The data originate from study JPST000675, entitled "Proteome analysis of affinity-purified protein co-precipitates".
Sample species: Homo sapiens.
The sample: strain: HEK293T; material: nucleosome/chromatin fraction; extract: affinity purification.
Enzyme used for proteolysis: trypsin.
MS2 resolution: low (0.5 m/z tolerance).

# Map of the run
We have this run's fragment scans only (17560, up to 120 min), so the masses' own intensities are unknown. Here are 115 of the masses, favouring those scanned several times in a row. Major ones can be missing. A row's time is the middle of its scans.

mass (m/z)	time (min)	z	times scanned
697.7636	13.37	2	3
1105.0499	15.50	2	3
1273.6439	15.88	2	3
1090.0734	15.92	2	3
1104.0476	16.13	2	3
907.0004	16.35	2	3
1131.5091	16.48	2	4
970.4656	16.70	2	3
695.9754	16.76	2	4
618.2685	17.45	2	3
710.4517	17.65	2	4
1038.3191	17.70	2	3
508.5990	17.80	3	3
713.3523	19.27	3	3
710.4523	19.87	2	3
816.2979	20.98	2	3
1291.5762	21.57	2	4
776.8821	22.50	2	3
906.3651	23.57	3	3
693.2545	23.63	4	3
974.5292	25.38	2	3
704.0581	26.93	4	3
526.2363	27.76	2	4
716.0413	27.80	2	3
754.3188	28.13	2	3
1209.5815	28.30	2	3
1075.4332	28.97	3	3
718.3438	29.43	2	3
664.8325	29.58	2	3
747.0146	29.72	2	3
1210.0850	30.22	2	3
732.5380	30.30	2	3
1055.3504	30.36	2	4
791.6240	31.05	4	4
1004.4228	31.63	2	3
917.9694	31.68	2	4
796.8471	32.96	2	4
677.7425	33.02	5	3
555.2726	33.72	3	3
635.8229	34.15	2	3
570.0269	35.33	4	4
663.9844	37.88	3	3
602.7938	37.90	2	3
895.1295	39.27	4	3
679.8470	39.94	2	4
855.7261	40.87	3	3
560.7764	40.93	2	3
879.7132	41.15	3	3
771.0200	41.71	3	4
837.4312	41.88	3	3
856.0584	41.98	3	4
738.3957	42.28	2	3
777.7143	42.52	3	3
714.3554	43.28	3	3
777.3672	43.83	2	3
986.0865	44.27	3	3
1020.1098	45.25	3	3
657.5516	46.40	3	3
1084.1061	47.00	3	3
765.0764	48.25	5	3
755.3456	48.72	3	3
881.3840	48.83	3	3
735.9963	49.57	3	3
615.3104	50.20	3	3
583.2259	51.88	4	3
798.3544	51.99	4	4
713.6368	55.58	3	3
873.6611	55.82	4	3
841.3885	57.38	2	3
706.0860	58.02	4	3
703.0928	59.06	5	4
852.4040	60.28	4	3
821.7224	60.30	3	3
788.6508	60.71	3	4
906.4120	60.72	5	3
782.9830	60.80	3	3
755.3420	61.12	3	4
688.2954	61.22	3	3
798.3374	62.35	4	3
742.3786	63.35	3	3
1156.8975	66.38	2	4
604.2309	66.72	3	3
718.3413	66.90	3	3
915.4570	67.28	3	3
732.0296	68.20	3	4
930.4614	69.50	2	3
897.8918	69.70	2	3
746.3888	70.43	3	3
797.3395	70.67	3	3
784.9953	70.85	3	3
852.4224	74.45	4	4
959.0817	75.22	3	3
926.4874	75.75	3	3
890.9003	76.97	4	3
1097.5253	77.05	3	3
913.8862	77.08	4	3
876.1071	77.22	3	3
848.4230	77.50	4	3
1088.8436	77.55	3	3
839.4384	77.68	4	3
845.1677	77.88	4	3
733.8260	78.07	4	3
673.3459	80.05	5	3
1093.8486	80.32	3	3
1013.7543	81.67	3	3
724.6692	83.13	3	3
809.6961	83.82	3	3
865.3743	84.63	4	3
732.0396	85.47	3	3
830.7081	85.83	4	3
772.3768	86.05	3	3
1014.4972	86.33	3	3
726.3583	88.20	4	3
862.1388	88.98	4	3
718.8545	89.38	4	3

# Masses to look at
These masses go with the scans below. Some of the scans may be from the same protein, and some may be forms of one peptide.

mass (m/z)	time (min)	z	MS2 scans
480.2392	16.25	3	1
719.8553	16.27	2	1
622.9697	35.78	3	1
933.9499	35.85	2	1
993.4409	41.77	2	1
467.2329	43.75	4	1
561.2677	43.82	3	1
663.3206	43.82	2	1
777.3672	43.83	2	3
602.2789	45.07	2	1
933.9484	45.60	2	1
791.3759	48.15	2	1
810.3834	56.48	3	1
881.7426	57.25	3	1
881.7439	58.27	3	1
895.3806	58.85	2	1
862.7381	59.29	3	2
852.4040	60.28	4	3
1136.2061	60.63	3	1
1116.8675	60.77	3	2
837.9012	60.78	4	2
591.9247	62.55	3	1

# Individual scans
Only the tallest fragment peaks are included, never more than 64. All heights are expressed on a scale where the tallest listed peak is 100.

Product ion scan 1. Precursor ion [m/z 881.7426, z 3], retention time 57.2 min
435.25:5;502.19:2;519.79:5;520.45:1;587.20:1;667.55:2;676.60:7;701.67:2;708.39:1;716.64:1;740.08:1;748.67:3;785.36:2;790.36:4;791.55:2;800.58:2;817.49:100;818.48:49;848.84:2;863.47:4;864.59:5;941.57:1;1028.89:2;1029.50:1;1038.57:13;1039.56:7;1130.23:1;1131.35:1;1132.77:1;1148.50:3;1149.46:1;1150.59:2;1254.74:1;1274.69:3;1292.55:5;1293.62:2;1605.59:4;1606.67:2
Peak labels: {"y(9)^2": 519.79, "b(5)": 587.20, "y(12)^2": 676.60, "y(14)^2": 748.67, "y(8)": 941.57, "y(9)": 1038.57, "y(9) iso1": 1039.56, "b(10)": 1148.50, "b(10) iso1": 1149.46, "b(12)": 1292.55, "b(12) iso1": 1293.62, "b(15)": 1605.59, "b(15) iso1": 1606.67}
Interpretation: VDENENC[Carbamidomethyl]SSLGSPSEPPQTLDLVR [0.90]

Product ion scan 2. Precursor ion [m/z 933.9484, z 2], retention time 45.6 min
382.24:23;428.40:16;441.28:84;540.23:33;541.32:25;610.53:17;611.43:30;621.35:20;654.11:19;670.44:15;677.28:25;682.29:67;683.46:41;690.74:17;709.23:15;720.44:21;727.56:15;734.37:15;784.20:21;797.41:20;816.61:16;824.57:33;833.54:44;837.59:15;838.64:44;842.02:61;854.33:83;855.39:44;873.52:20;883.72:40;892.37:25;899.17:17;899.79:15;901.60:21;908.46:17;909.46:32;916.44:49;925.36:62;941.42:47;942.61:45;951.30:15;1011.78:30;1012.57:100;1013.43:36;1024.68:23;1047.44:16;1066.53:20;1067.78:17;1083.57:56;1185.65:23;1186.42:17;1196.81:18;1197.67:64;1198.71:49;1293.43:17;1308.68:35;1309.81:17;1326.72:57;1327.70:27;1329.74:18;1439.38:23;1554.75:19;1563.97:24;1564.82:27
Peak labels: {"b(4)": 428.40, "y(3)": 441.28, "y(4)": 540.23, "y(5)": 611.43, "b(6)": 670.44, "y(6)": 682.29, "y(14)^2": 720.44, "b(7)": 784.20, "y(7)": 797.41, "b(8)-H2O or y(8)-NH3": 837.59, "y(16)^2": 842.02, "y(8)": 854.33, "b(9)-H2O": 908.46, "parent-H2O^2": 925.36, "y(9)": 941.42, "y(10)": 1012.57, "y(11)-NH3": 1066.53, "y(11)": 1083.57, "b(12)": 1185.65, "y(12)": 1197.67, "y(12) iso1": 1198.71, "y(13)": 1326.72, "y(15)": 1554.75, "b(16)": 1563.97, "b(16) iso1": 1564.82}
Interpretation: ALQDLENAASGDAAVHQ[Deamidated]R [0.95]

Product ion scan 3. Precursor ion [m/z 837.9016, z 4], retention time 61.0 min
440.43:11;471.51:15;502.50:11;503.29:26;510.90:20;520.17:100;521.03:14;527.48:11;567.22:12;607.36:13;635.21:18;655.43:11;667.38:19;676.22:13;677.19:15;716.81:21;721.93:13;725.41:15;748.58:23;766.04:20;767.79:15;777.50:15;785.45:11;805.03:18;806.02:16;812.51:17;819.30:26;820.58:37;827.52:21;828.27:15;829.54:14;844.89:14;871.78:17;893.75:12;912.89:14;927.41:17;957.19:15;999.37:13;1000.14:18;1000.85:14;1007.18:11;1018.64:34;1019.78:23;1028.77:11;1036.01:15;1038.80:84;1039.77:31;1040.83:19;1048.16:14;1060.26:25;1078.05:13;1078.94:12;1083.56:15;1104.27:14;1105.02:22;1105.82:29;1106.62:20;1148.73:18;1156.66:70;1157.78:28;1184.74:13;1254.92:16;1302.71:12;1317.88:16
Peak labels: {"y(8)^2": 471.51, "y(4)": 502.50, "y(9)^2": 520.17, "y(15)^2": 805.03, "b(14)^2 or y(7)-NH3": 827.52, "y(19)^2": 1000.85, "y(9)": 1038.80, "y(9) iso1": 1039.77, "b(19)^2": 1048.16, "y(11)": 1254.92}
Interpretation: TYEQIKVDENENCSSLGSPSEPPQTLDLVR [0.99]

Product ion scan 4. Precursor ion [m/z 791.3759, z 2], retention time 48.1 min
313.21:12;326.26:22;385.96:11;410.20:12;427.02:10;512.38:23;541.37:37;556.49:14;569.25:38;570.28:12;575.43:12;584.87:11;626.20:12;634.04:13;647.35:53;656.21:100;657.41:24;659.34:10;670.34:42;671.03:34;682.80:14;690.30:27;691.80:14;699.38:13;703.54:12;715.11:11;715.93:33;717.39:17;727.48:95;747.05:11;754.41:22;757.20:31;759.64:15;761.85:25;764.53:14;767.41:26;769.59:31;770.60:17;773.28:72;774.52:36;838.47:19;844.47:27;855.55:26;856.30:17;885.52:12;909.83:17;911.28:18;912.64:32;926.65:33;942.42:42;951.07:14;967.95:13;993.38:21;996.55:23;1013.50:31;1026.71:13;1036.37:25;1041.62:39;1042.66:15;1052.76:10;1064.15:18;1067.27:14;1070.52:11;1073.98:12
Against scan 2, this peptide measures about 285.14 Da lighter. Recurring here: scan 2's b(6). Shifted by that mass: that scan's y(5) to 326.26 (y(3) here), y(7) to 512.38 (y(5) here), y(8) to 569.25 (y(6) here), y(9) to 656.21 (y(7) here), y(10) to 727.48 (y(8) here).
Peak labels: {"b(3)": 313.21, "y(3)": 326.26, "b(4)-H2O": 410.20, "y(5)": 512.38, "b(5)": 541.37, "y(6)": 569.25, "y(6) iso1": 570.28, "y(7)": 656.21, "b(6)": 670.34, "y(14)^2": 699.38, "y(8)": 727.48, "b(7)-NH3": 767.41, "b(8)-NH3": 838.47, "b(8)": 855.55, "y(10)": 912.64, "b(9)": 926.65, "b(10)-NH3": 996.55, "b(10)": 1013.50, "y(11)": 1041.62, "y(11) iso1": 1042.66, "b(11)": 1070.52}
Interpretation: ALQDLENAASGDAAVH [0.99]

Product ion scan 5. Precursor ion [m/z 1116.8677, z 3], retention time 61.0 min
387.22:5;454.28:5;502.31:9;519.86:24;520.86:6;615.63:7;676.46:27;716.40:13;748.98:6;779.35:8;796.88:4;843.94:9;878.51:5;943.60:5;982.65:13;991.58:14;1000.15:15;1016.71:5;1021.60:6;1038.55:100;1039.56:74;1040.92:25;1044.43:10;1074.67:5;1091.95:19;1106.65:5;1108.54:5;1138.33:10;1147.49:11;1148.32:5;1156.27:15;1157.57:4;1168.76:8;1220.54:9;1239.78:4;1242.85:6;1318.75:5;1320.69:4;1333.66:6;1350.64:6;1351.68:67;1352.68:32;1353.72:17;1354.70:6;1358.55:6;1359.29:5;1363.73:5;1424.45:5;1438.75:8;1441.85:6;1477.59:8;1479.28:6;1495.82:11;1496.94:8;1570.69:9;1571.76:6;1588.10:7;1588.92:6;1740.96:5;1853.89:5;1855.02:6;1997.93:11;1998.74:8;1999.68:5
The same neutral mass as scan 3, in a different charge state and at about the same time. The peaks in common include that scan's y(4), y(9) and y(9)^2.
Peak labels: {"y(3)": 387.22, "y(4)": 502.31, "y(9)^2": 519.86, "y(12)^2": 676.46, "y(6)": 716.40, "y(18)^2": 943.60, "y(19)-H2O^2": 991.58, "y(9)-NH3": 1021.60, "y(9)": 1038.55, "y(9) iso1": 1039.56, "b(20)^2": 1091.95, "b(9)": 1106.65, "b(21)-NH3^2 or b(21)-H2O^2": 1147.49, "b(21)^2": 1156.27, "b(10)": 1220.54, "y(12)-H2O": 1333.66, "y(12)": 1351.68, "y(12) iso1": 1352.68, "b(25)-H2O^2": 1358.55, "y(13)": 1438.75, "y(14)": 1495.82, "y(14) iso1": 1496.94, "b(16)": 1853.89, "b(16) iso1": 1855.02, "b(18)": 1997.93, "b(18) iso1": 1998.74}
Interpretation: TYEQIKVDENENCSSLGSPSEPPQTLDLVR [0.99]

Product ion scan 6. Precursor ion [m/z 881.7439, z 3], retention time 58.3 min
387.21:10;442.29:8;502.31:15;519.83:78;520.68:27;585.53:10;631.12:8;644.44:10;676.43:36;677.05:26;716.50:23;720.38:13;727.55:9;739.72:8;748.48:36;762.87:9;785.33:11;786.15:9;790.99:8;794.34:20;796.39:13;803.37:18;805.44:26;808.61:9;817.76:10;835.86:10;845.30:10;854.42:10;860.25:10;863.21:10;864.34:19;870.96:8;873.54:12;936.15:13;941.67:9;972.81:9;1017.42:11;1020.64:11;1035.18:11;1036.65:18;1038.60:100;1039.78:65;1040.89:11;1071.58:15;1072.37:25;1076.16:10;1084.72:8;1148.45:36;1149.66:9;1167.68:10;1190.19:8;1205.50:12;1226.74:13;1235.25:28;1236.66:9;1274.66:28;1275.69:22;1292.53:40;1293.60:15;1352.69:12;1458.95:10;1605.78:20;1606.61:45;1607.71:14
Same precursor as scan 1. Shared peaks include that scan's b(10), b(12), b(15), y(8), y(9), y(9)^2, y(12)^2 and y(14)^2.
Peak labels: {"y(3)": 387.21, "y(4)": 502.31, "y(9)^2": 519.83, "y(12)^2": 676.43, "y(6)": 716.50, "y(14)^2": 748.48, "b(15)-H2O^2": 794.34, "b(15)^2": 803.37, "y(8)": 941.67, "b(9)-H2O": 1017.42, "y(9)": 1038.60, "y(9) iso1": 1039.78, "b(20)^2": 1071.58, "y(20)-H2O^2": 1084.72, "b(10)": 1148.45, "y(10)": 1167.68, "b(11)": 1205.50, "b(23)^2": 1235.25, "y(11)-H2O": 1236.66, "b(12)": 1292.53, "b(12) iso1": 1293.60, "b(15)": 1605.78}
Interpretation: VDENENC[Carbamidomethyl]SSLGSPSEPPQTLDLVR [0.90]

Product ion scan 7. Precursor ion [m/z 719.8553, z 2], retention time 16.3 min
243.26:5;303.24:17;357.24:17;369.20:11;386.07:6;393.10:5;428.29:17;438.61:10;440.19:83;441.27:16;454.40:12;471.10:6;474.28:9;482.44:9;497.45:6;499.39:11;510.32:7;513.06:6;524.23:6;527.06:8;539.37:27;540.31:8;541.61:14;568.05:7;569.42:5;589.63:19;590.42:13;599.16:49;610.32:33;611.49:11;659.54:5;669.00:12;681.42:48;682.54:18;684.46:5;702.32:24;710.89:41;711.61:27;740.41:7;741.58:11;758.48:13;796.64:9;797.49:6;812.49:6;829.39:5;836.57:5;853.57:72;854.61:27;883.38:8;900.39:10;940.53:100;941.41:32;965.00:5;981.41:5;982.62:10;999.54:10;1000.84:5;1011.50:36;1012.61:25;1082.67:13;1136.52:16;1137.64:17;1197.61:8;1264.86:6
Peak labels: {"b(2)": 243.26, "y(2)": 303.24, "b(3)": 357.24, "b(4)": 428.29, "y(3)": 440.19, "y(3) iso1": 441.27, "y(10)-H2O^2": 497.45, "b(5)": 499.39, "y(4)": 539.37, "y(4) iso1": 540.31, "b(6)-NH3": 569.42, "y(12)^2": 599.16, "y(5)": 610.32, "y(5) iso1": 611.49, "y(6)": 681.42, "y(6) iso1": 682.54, "parent-H2O^2": 710.89, "b(8)-H2O": 740.41, "b(8)": 758.48, "b(9)-NH3": 812.49, "b(9)": 829.39, "y(8)-NH3": 836.57, "y(8)": 853.57, "y(8) iso1": 854.61, "b(10)-NH3": 883.38, "b(10)": 900.39, "y(9)": 940.53, "y(9) iso1": 941.41, "b(11)-H2O": 981.41, "b(11)": 999.54, "y(10)": 1011.50, "y(10) iso1": 1012.61, "y(11)": 1082.67, "b(12)": 1136.52}
Interpretation: LENAASGDAAVHQR [0.99]

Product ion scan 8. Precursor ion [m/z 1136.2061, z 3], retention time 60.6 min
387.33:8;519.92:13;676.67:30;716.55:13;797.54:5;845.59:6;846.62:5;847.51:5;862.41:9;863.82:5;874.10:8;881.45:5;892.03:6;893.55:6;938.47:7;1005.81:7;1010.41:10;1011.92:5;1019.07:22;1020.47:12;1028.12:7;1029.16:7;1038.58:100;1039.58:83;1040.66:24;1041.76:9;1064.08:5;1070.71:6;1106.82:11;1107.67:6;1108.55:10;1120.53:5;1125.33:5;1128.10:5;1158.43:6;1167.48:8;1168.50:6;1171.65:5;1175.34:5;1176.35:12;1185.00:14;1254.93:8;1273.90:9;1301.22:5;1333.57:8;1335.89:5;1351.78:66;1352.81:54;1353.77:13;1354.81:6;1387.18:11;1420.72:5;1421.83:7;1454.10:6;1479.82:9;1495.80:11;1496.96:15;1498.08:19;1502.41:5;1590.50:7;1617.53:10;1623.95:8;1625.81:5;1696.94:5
Peak labels: {"y(3)": 387.33, "y(9)^2": 519.92, "y(12)^2": 676.67, "y(6)": 716.55, "b(7)-NH3": 845.59, "b(7)": 862.41, "y(17)^2": 892.03, "y(9)": 1038.58, "y(9) iso1": 1039.58, "b(20)^2": 1120.53, "y(10)": 1167.48, "y(10) iso1": 1168.50, "b(21)^2": 1185.00, "y(11)": 1254.93, "y(12)": 1351.78, "y(12) iso1": 1352.81, "y(13)-H2O": 1420.72, "y(13)-NH3": 1421.83, "y(14)": 1495.80}
Interpretation: TYEQIKVDEN[Deamidated]ENC[Carbamidomethyl]SSLGSPSEPPQTLDLVR [0.25]; TYEQ[Deamidated]IKVDENENC[Carbamidomethyl]SSLGSPSEPPQTLDLVR [0.20]; TYEQIKVDENEN[Deamidated]C[Carbamidomethyl]SSLGSPSEPPQTLDLVR [0.15]; TYEQIKVDENENC[Carbamidomethyl]SSLGSPSEPPQTLDLVR picked at isotope +1 [0.15]; anything else [0.25]

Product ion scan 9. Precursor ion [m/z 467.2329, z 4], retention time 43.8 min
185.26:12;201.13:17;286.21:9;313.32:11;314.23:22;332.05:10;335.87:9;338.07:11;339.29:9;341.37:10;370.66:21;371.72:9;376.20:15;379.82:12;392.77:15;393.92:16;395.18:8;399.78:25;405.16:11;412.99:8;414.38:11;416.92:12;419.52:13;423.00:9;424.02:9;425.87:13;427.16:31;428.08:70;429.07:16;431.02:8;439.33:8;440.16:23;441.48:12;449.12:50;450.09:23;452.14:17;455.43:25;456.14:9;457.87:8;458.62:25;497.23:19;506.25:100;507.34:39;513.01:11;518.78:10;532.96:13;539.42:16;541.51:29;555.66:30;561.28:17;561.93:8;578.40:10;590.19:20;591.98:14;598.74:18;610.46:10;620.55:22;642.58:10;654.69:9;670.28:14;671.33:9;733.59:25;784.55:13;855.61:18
Compared with scan 4, this peptide measures about 284.17 Da heavier. The peaks in common include that scan's b(3), b(5) and b(8). Shifted by that mass: scan 4's y(3) to 610.46 (y(5) here).
Peak labels: {"b(2)": 185.26, "b(3)": 313.32, "y(8)^2": 427.16, "y(3)": 440.16, "y(10)^2": 506.25, "y(4)": 539.42, "b(5)": 541.51, "y(5)": 610.46, "b(7)": 784.55, "b(8)": 855.61}
Interpretation: ALQDLENAASGDAAVHQR [0.99]

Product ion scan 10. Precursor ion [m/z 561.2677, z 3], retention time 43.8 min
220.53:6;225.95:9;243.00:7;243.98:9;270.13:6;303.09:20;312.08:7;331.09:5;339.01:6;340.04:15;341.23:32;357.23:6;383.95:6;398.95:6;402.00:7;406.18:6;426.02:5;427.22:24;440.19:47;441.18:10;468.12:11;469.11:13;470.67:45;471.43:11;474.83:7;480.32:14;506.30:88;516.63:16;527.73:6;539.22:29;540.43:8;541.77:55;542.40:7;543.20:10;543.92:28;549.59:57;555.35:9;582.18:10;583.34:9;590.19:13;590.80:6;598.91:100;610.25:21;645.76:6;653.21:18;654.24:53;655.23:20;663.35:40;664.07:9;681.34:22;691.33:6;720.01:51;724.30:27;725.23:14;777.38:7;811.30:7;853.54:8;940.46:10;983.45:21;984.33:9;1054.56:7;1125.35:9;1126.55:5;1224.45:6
Against scan 9, this peptide measures about 184.12 Da lighter. Recurring here: that scan's y(3), y(4), y(5), y(8)^2 and y(10)^2. Shifted by that mass: that scan's b(5) to 357.23 (b(3) here).
Peak labels: {"y(3)^2": 220.53, "b(2)-H2O": 225.95, "b(2)": 243.98, "y(4)^2": 270.13, "y(2)": 303.09, "b(3)-H2O": 339.01, "b(3)-NH3": 340.04, "y(6)^2": 341.23, "b(3)": 357.23, "b(8)-H2O^2": 406.18, "y(8)^2": 427.22, "y(3)": 440.19, "y(3) iso1": 441.18, "b(4)-H2O": 468.12, "b(4)-NH3": 469.11, "y(9)^2": 470.67, "y(14)^3": 480.32, "y(10)^2": 506.30, "b(11)-H2O^2": 527.73, "y(4)": 539.22, "y(11)^2": 541.77, "parent-H2O^3": 555.35, "b(5)-H2O": 582.18, "y(12)-NH3^2 or y(12)-H2O^2": 590.19, "y(12)^2": 598.91, "y(5)": 610.25, "b(6)-H2O": 653.21, "b(6)-NH3 or y(13)-H2O^2": 654.24, "y(13)^2": 663.35, "y(6)": 681.34, "y(14)^2": 720.01, "b(7)-H2O": 724.30, "y(15)^2": 777.38, "b(8)-H2O": 811.30, "y(9)": 940.46, "b(13)-H2O": 1224.45}
Interpretation: QDLENAASGDAAVHQR [0.99]

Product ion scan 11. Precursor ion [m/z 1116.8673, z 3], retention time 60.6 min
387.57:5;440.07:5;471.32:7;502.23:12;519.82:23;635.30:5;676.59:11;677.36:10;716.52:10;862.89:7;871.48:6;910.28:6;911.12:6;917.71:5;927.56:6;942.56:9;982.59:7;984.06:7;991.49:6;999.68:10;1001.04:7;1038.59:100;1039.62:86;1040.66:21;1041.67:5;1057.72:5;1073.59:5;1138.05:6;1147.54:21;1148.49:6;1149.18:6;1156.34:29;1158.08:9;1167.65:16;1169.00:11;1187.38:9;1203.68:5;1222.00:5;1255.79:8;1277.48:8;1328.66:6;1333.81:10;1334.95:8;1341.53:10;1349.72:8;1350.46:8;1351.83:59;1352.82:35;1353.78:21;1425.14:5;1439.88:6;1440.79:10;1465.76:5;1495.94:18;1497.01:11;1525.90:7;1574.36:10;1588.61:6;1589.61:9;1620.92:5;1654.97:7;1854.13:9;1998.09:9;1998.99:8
Same precursor as scan 5 and at about the same time. Shared peaks include scan 5's y(3), y(4), y(6), y(9), y(9)^2, y(12), y(12)^2 and y(14).
Peak labels: {"y(3)": 387.57, "y(8)^2": 471.32, "y(4)": 502.23, "y(9)^2": 519.82, "b(5)": 635.30, "y(12)^2": 676.59, "y(6)": 716.52, "b(16)^2": 927.56, "b(18)^2": 999.68, "y(9)": 1038.59, "b(21)^2": 1156.34, "y(10)": 1167.65, "b(10)-NH3": 1203.68, "y(12)-H2O": 1333.81, "y(12)-H2O iso1": 1334.95, "b(11)": 1349.72, "y(12)": 1351.83, "y(12) iso1": 1352.82, "y(14)": 1495.94, "y(14) iso1": 1497.01, "b(16)": 1854.13, "b(18)": 1998.09, "b(18) iso1": 1998.99}
Interpretation: TYEQIKVDENENCSSLGSPSEPPQTLDLVR [0.90]

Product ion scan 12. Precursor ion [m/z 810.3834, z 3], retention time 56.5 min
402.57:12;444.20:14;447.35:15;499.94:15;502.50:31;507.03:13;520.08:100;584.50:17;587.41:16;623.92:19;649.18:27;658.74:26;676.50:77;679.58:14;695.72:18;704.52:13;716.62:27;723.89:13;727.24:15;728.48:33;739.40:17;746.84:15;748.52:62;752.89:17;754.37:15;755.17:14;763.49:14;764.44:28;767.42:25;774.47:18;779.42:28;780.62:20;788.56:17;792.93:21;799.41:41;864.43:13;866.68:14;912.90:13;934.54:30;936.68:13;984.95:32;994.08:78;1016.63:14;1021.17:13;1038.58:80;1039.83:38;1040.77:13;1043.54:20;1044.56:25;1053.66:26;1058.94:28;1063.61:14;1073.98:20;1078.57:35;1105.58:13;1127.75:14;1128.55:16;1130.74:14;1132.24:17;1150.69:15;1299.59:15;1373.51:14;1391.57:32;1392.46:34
Compared with scan 1, this peptide measures about 214.08 Da lighter. The peaks in common include that scan's y(9), y(9)^2, y(12)^2 and y(14)^2. Shifted by that mass: that scan's b(10) to 934.54 (b(8) here), b(12) to 1078.57 (b(10) here), b(15) to 1391.57 (b(13) here).
Peak labels: {"y(4)": 502.50, "y(9)^2": 520.08, "y(10)^2": 584.50, "y(12)^2": 676.50, "y(6)": 716.62, "y(14)^2": 748.52, "b(8)": 934.54, "y(9)": 1038.58, "b(10)": 1078.57, "y(21)^2 or y(10)-NH3": 1150.69, "b(13)": 1391.57, "b(13) iso1": 1392.46}
Interpretation: ENENC[Carbamidomethyl]SSLGSPSEPPQTLDLVR [0.80]; anything else [0.20]

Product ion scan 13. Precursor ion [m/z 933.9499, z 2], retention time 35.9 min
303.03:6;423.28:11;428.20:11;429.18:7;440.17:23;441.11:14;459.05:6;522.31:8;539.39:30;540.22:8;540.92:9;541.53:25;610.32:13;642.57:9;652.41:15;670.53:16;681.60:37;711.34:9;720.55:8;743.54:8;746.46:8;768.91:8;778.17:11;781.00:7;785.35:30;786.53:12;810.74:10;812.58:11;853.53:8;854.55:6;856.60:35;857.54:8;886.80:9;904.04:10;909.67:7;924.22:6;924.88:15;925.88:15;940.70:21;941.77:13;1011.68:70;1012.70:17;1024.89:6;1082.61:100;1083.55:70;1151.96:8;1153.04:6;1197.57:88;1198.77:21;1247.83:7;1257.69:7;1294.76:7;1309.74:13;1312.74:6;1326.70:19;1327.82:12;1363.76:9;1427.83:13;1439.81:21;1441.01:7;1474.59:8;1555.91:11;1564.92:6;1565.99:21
The same precursor as scan 2, but 10 min earlier. A modification may sit on another residue here, which would move the fragments between the two sites. Recurring here: that scan's b(4), b(6), y(12), y(13) and y(14)^2.
Peak labels: {"y(3)-NH3": 423.28, "b(4)": 428.20, "y(3)": 440.17, "y(4)-NH3": 522.31, "y(4)": 539.39, "y(4) iso1": 540.22, "b(5)": 541.53, "y(5)": 610.32, "a(6)": 642.57, "b(6)-H2O": 652.41, "b(6)": 670.53, "y(6)": 681.60, "y(14)^2": 720.55, "y(15)^2": 778.17, "b(7)": 785.35, "b(7) iso1": 786.53, "y(8)": 853.53, "b(8)": 856.60, "b(8) iso1": 857.54, "b(9)-H2O": 909.67, "parent-H2O^2": 924.88, "y(9)": 940.70, "y(9) iso1": 941.77, "y(10)": 1011.68, "y(10) iso1": 1012.70, "y(11)": 1082.61, "y(11) iso1": 1083.55, "y(12)": 1197.57, "b(13)": 1257.69, "y(13)-NH3": 1309.74, "y(13)": 1326.70, "y(13) iso1": 1327.82, "b(15)": 1427.83, "y(14)": 1439.81, "b(16)": 1564.92}
Interpretation: ALQDLEN[Deamidated]AASGDAAVHQR [0.99]

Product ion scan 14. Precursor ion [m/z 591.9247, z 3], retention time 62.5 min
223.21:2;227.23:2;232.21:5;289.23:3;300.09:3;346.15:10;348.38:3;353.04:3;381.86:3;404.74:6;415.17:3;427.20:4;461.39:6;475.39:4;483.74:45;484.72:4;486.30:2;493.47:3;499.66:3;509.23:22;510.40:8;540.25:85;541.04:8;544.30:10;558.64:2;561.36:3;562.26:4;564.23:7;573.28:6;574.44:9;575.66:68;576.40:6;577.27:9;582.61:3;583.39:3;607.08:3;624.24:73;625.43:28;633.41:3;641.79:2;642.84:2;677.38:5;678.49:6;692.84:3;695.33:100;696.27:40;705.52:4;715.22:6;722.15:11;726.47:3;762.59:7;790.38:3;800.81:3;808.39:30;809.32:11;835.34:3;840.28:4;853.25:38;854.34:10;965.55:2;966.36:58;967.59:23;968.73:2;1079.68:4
Peak labels: {"y(2)": 232.21, "y(3)": 346.15, "y(7)^2": 404.74, "b(7)^2": 427.20, "y(8)^2": 461.39, "b(8)^2": 483.74, "y(4)": 509.23, "y(4) iso1": 510.40, "b(9)^2": 540.25, "b(5)-H2O": 544.30, "b(5)": 562.26, "b(10)^2": 575.66, "y(5)": 624.24, "y(5) iso1": 625.43, "y(6)-H2O": 677.38, "y(6)": 695.33, "y(6) iso1": 696.27, "b(6)": 722.15, "y(7)-H2O": 790.38, "y(7)": 808.39, "y(7) iso1": 809.32, "b(7)": 853.25, "b(7) iso1": 854.34, "b(8)": 966.36}
Interpretation: M[Oxidation]VEDAC[Carbamidomethyl]MLLADYNGR [0.99]

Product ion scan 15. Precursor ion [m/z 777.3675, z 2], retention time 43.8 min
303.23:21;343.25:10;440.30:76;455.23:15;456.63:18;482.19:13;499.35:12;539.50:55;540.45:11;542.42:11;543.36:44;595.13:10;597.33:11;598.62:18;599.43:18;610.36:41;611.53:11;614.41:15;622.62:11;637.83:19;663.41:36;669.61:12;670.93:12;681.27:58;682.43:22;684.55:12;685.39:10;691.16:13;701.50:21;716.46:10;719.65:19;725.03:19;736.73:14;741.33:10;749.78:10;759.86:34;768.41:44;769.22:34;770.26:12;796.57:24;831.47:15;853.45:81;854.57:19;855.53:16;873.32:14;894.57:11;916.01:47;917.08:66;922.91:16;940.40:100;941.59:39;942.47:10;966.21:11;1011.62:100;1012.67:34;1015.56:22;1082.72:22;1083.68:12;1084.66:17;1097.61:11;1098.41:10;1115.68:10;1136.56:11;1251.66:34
Relative to scan 7, this peptide measures about 115.02 Da heavier. The peaks in common include scan 7's y(3), y(4), y(5), y(6), y(8), y(9), y(10) and y(11). Shifted by that mass: scan 7's b(4) to 543.36 (b(5) here), b(5) to 614.41 (b(6) here), b(8) to 873.32 (b(9) here), b(10) to 1015.56 (b(11) here), b(12) to 1251.66 (b(13) here).
Peak labels: {"y(2)": 303.23, "y(3)": 440.30, "b(4)-NH3": 455.23, "y(4)": 539.50, "y(4) iso1": 540.45, "b(5)": 543.36, "b(6)-NH3": 597.33, "y(5)": 610.36, "y(5) iso1": 611.53, "b(6)": 614.41, "y(13)^2 or y(6)-H2O": 663.41, "y(6)": 681.27, "y(6) iso1": 682.43, "b(7)": 701.50, "b(8)-NH3": 741.33, "parent-H2O^2": 768.41, "y(7)": 796.57, "y(8)": 853.45, "y(8) iso1": 854.57, "b(9)": 873.32, "y(9)": 940.40, "y(9) iso1": 941.59, "y(10)": 1011.62, "y(10) iso1": 1012.67, "b(11)": 1015.56, "y(11)": 1082.72, "y(11) iso1": 1083.68, "b(12)-NH3": 1097.61, "b(13)": 1251.66}
Interpretation: DLENAASGDAAVHQR [0.99]

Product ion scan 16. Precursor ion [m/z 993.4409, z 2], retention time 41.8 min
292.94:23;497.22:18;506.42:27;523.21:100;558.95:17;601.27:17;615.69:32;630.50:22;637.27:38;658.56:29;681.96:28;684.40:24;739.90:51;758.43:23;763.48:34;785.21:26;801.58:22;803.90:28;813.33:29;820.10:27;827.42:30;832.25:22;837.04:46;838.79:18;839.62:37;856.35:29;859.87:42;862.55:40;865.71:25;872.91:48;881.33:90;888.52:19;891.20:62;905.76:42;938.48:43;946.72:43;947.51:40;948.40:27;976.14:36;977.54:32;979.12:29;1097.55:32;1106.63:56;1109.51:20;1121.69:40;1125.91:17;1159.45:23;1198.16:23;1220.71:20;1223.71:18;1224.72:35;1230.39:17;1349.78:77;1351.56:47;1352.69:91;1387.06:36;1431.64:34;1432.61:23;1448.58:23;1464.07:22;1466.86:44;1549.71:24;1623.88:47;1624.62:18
Peak labels: {"y(5)": 523.21, "y(6)": 637.27, "b(6)": 763.48, "b(7)": 862.55, "b(8)": 977.54, "b(9)": 1106.63, "b(10)": 1220.71, "y(11)": 1223.71, "b(11)": 1349.78, "y(12)": 1351.56, "b(13)": 1623.88}
Interpretation: TYEQIKVDENENC[Carbamidomethyl]SSLG [0.99]

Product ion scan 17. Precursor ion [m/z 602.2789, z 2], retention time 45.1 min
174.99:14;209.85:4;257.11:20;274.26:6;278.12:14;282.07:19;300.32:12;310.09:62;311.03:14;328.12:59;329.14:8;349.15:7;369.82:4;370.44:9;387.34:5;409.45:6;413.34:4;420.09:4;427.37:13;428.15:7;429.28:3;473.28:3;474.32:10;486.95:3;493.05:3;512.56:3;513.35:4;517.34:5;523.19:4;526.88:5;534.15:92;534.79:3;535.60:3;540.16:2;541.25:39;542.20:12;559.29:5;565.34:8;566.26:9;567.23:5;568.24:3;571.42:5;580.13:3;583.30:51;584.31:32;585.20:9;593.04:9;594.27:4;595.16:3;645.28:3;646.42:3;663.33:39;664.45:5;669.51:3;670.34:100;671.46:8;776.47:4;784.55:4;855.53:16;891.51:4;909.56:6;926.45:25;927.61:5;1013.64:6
Against scan 4, this peptide measures about 378.19 Da lighter. Shared peaks include that scan's b(5), b(6), b(8), b(9) and b(10). Moved by the same mass: scan 4's y(7) to 278.12 (y(3) here), y(8) to 349.15 (y(4) here), y(10) to 534.15 (y(6) here), y(11) to 663.33 (y(7) here).
Peak labels: {"y(3)": 278.12, "y(4)": 349.15, "y(5)": 420.09, "a(5)": 513.35, "b(5)-H2O": 523.19, "y(6)": 534.15, "b(5)": 541.25, "b(5) iso1": 542.20, "parent-H2O^2": 593.04, "y(7)-H2O": 645.28, "y(7)": 663.33, "y(7) iso1": 664.45, "b(6)": 670.34, "b(6) iso1": 671.46, "y(8)": 776.47, "b(8)": 855.53, "y(9)": 891.51, "b(9)": 926.45, "b(9) iso1": 927.61, "b(10)": 1013.64}
Interpretation: ALQDLENAASGD [0.99]

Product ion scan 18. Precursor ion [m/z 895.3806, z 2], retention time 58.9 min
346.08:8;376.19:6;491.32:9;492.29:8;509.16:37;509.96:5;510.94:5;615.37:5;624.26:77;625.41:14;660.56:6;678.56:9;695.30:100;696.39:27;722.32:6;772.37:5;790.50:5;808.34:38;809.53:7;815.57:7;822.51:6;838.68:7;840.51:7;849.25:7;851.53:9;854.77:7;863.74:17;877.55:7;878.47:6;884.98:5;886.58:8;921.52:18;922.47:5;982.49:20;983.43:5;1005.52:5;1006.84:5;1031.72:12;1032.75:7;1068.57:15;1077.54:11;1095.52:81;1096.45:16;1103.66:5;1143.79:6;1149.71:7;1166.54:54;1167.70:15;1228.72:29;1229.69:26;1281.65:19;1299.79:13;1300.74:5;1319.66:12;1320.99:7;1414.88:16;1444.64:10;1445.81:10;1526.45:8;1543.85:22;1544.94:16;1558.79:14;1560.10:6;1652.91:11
Relative to scan 14, this peptide measures about 15.99 Da heavier. Recurring here: scan 14's b(6), y(3), y(4), y(5), y(6) and y(7). Shifted by that mass: scan 14's b(8) to 982.49.
Peak labels: {"y(3)": 346.08, "b(3)": 376.19, "b(4)": 491.32, "y(4)": 509.16, "y(4) iso1": 509.96, "y(5)": 624.26, "y(5) iso1": 625.41, "y(6)": 695.30, "y(6) iso1": 696.39, "b(6)": 722.32, "y(13)^2": 772.37, "y(7)-H2O": 790.50, "y(7)": 808.34, "y(7) iso1": 809.53, "b(7)-H2O": 851.53, "parent-H2O^2": 886.58, "y(8)": 921.52, "y(8) iso1": 922.47, "b(8)": 982.49, "b(8) iso1": 983.43, "y(9)": 1068.57, "b(9)-H2O": 1077.54, "b(9)": 1095.52, "b(9) iso1": 1096.45, "b(10)": 1166.54, "b(10) iso1": 1167.70, "y(10)": 1228.72, "y(10) iso1": 1229.69, "b(11)": 1281.65, "y(11)": 1299.79, "y(11) iso1": 1300.74, "y(12)": 1414.88, "b(12)": 1444.64, "b(12) iso1": 1445.81, "y(13)": 1543.85, "y(13) iso1": 1544.94, "b(13)": 1558.79}
Interpretation: M[Oxidation]VEDAC[Carbamidomethyl]M[Oxidation]LLADYNGR [0.99]

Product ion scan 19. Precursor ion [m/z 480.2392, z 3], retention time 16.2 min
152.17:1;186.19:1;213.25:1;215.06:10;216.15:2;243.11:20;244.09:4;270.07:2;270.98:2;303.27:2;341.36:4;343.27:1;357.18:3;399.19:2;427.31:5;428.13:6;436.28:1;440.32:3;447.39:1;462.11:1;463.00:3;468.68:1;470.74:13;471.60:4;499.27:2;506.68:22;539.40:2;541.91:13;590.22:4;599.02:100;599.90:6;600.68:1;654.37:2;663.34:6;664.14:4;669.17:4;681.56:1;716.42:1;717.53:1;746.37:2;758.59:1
Same neutral mass as scan 7, in a different charge state and at about the same time. Recurring here: scan 7's b(2), b(3), b(4), b(5), y(2), y(3), y(4) and y(12)^2.
Peak labels: {"a(2)": 215.06, "b(2)": 243.11, "y(2)": 303.27, "y(6)^2": 341.36, "b(3)": 357.18, "y(8)^2": 427.31, "b(4)": 428.13, "y(3)": 440.32, "y(9)^2": 470.74, "b(5)": 499.27, "y(10)^2": 506.68, "y(4)": 539.40, "y(11)^2": 541.91, "y(12)^2": 599.02}
Interpretation: LENAASGDAAVHQR [0.99]

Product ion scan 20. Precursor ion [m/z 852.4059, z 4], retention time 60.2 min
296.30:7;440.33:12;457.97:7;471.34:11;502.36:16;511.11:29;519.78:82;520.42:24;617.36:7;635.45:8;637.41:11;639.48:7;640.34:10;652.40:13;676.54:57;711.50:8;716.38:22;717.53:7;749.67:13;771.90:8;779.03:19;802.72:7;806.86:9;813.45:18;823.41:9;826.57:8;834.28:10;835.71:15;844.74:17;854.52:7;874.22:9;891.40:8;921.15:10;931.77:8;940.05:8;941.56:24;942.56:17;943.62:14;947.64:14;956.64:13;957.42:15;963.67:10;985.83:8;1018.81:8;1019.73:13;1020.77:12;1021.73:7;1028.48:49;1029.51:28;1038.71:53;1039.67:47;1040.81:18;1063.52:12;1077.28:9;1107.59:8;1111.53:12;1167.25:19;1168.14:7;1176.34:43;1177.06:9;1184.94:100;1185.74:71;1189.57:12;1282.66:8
Relative to scan 5, this peptide measures about 58.01 Da heavier. Shared peaks include that scan's y(4), y(6), y(9), y(9)^2 and y(12)^2. Shifted by that mass, divided by the ion's charge: that scan's b(21)^2 to 1184.94.
Peak labels: {"y(8)^2": 471.34, "y(4)": 502.36, "y(9)^2": 519.78, "b(5)-H2O": 617.36, "b(5)": 635.45, "y(12)^2": 676.54, "y(6)": 716.38, "y(6) iso1": 717.53, "y(7)-H2O": 826.57, "y(8)": 941.56, "y(8) iso1": 942.56, "b(16)-H2O^2": 947.64, "b(16)^2": 956.64, "b(18)^2": 1028.48, "y(9)": 1038.71, "b(19)^2": 1077.28, "b(20)-H2O^2": 1111.53, "b(21)^2": 1184.94}
Interpretation: TYEQIKVDENEN[Deamidated]C[Carbamidomethyl]SSLGSPSEPPQTLDLVR [0.55]; TYEQIKVDEN[Deamidated]ENC[Carbamidomethyl]SSLGSPSEPPQTLDLVR [0.20]; TYEQ[Deamidated]IKVDENENC[Carbamidomethyl]SSLGSPSEPPQTLDLVR [0.10]; anything else [0.15]

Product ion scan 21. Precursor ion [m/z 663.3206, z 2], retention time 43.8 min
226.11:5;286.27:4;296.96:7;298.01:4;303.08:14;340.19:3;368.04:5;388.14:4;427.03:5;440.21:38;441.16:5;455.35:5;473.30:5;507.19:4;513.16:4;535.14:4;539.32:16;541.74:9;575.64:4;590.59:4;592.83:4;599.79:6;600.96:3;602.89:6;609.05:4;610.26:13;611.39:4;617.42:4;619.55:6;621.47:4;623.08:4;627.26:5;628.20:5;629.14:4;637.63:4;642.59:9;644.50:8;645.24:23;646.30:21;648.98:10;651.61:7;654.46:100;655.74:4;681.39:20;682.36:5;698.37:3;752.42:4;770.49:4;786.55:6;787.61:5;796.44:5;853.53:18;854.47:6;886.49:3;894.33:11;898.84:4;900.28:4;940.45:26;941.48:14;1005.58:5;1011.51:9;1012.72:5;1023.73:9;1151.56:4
Relative to scan 19, this peptide measures about 113.07 Da lighter. Recurring here: scan 19's y(2), y(3), y(4) and y(11)^2.
Peak labels: {"b(2)-H2O": 226.11, "y(2)": 303.08, "y(3)": 440.21, "y(3) iso1": 441.16, "b(5)": 473.30, "b(6)-NH3": 513.16, "y(4)": 539.32, "y(11)^2": 541.74, "y(5)": 610.26, "y(5) iso1": 611.39, "b(7)-H2O": 627.26, "b(7)": 645.24, "parent-H2O^2": 654.46, "y(6)": 681.39, "y(6) iso1": 682.36, "b(8)-H2O": 698.37, "y(7)": 796.44, "y(8)": 853.53, "y(8) iso1": 854.47, "b(10)": 886.49, "y(9)": 940.45, "y(9) iso1": 941.48, "y(10)": 1011.51, "b(12)": 1151.56}
Interpretation: ENAASGDAAVHQR [0.90]

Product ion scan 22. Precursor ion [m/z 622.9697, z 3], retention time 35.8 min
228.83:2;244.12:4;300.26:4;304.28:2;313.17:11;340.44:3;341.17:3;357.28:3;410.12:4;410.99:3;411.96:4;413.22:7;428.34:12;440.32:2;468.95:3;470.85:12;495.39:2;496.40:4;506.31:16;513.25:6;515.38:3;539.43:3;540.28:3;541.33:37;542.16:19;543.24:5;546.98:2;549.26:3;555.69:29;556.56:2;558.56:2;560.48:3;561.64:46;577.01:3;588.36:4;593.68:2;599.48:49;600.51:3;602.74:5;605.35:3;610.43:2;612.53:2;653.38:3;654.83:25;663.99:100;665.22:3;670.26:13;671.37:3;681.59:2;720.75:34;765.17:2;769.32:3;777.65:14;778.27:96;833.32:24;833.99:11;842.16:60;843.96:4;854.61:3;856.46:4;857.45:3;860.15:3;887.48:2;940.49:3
The same neutral mass as scan 13, in a different charge state and at about the same time. The peaks in common include scan 13's b(6), b(8), y(3), y(4), y(5), y(9), y(14)^2 and y(15)^2.
Peak labels: {"b(3)": 313.17, "b(4)": 428.34, "y(3)": 440.32, "y(9)^2": 470.85, "y(10)^2": 506.31, "y(4)": 539.43, "b(5)": 541.33, "y(16)^3": 561.64, "y(12)^2": 599.48, "y(5)": 610.43, "y(13)-H2O^2": 654.83, "y(13)^2": 663.99, "b(6)": 670.26, "b(6) iso1": 671.37, "y(14)^2": 720.75, "y(15)^2": 778.27, "y(16)-H2O^2 or y(16)-NH3^2": 833.32, "y(16)^2": 842.16, "b(8)": 856.46, "y(9)": 940.49}
Interpretation: ALQDLEN[Deamidated]AASGDAAVHQR [0.95]

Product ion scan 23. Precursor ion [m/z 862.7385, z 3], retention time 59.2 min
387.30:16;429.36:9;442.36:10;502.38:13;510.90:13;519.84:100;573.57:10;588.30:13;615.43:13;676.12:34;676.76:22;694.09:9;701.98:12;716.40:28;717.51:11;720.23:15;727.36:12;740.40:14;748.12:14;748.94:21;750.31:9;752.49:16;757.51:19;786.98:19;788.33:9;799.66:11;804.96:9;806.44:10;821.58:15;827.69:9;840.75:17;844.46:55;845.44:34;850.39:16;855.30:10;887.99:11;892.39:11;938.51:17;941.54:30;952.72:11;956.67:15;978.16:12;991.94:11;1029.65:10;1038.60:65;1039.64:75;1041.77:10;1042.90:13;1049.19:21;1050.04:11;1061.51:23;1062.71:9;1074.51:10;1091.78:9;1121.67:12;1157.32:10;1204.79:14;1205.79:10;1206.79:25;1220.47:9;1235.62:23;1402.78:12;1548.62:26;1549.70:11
Against scan 1, this peptide measures about 57.01 Da lighter. Shared peaks include scan 1's y(8), y(9), y(9)^2 and y(12)^2. Moved by the same mass, divided by the ion's charge: that scan's b(15) to 1548.62, y(14)^2 to 720.23 (y(13)^2 here).
Peak labels: {"y(3)": 387.30, "y(4)": 502.38, "y(9)^2": 519.84, "y(5)": 615.43, "y(12)^2": 676.12, "y(6)": 716.40, "y(6) iso1": 717.51, "y(13)^2": 720.23, "y(15)^2": 804.96, "y(7)": 844.46, "y(7) iso1": 845.44, "y(8)": 941.54, "y(9)": 1038.60, "b(20)^2": 1042.90, "b(22)^2": 1157.32, "b(23)^2": 1206.79, "b(15)": 1548.62, "b(15) iso1": 1549.70}
Interpretation: VDENENCSSLGSPSEPPQTLDLVR [0.99]

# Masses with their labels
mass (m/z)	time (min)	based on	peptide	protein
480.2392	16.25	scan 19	LENAASGDAAVHQR	RPRD1A
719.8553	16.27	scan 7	LENAASGDAAVHQR	RPRD1A
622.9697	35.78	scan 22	ALQDLEN[Deamidated]AASGDAAVHQR	RPRD1A
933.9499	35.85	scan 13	ALQDLEN[Deamidated]AASGDAAVHQR	RPRD1A
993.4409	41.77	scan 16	TYEQIKVDENENC[Carbamidomethyl]SSLG	RPRD1A
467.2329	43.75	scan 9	ALQDLENAASGDAAVHQR	RPRD1A
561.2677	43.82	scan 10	QDLENAASGDAAVHQR	RPRD1A
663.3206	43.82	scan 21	ENAASGDAAVHQR	RPRD1A
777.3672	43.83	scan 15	DLENAASGDAAVHQR	RPRD1A
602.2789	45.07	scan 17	ALQDLENAASGD	RPRD1A (or a close relative)
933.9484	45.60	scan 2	ALQDLENAASGDAAVHQ[Deamidated]R	RPRD1A
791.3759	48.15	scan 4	ALQDLENAASGDAAVH	RPRD1A
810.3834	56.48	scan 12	ENENC[Carbamidomethyl]SSLGSPSEPPQTLDLVR (uncertain)	RPRD1A, if the peptide is right
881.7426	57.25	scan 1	VDENENC[Carbamidomethyl]SSLGSPSEPPQTLDLVR	RPRD1A
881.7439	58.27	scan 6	VDENENC[Carbamidomethyl]SSLGSPSEPPQTLDLVR	RPRD1A
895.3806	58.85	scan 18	M[Oxidation]VEDAC[Carbamidomethyl]M[Oxidation]LLADYNGR	RPRD1A
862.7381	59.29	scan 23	VDENENCSSLGSPSEPPQTLDLVR	RPRD1A
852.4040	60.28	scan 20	TYEQIKVDENEN[Deamidated]C[Carbamidomethyl]SSLGSPSEPPQTLDLVR (uncertain)	RPRD1A, if the peptide is right
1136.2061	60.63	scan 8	TYEQIKVDEN[Deamidated]ENC[Carbamidomethyl]SSLGSPSEPPQTLDLVR (only a guess)	RPRD1A, if the peptide is right
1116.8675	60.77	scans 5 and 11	TYEQIKVDENENCSSLGSPSEPPQTLDLVR	RPRD1A
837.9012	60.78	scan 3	TYEQIKVDENENCSSLGSPSEPPQTLDLVR	RPRD1A
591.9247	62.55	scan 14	M[Oxidation]VEDAC[Carbamidomethyl]MLLADYNGR	RPRD1A

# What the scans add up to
- Scans 1, 2, 3, 4, 5, 6, 7, 9, 10, 11, 13, 14, 15, 16, 17, 18, 19, 21, 22 and 23: 11 peptides of Regulation of nuclear pre-mRNA domain-containing protein 1A (RPRD1A, Q96P16). These scans cover residues 139-186 and 215-229 of its 312 residues. 1 of the peptides could also come from a close relative. Scans 8, 12 and 20 may belong here too.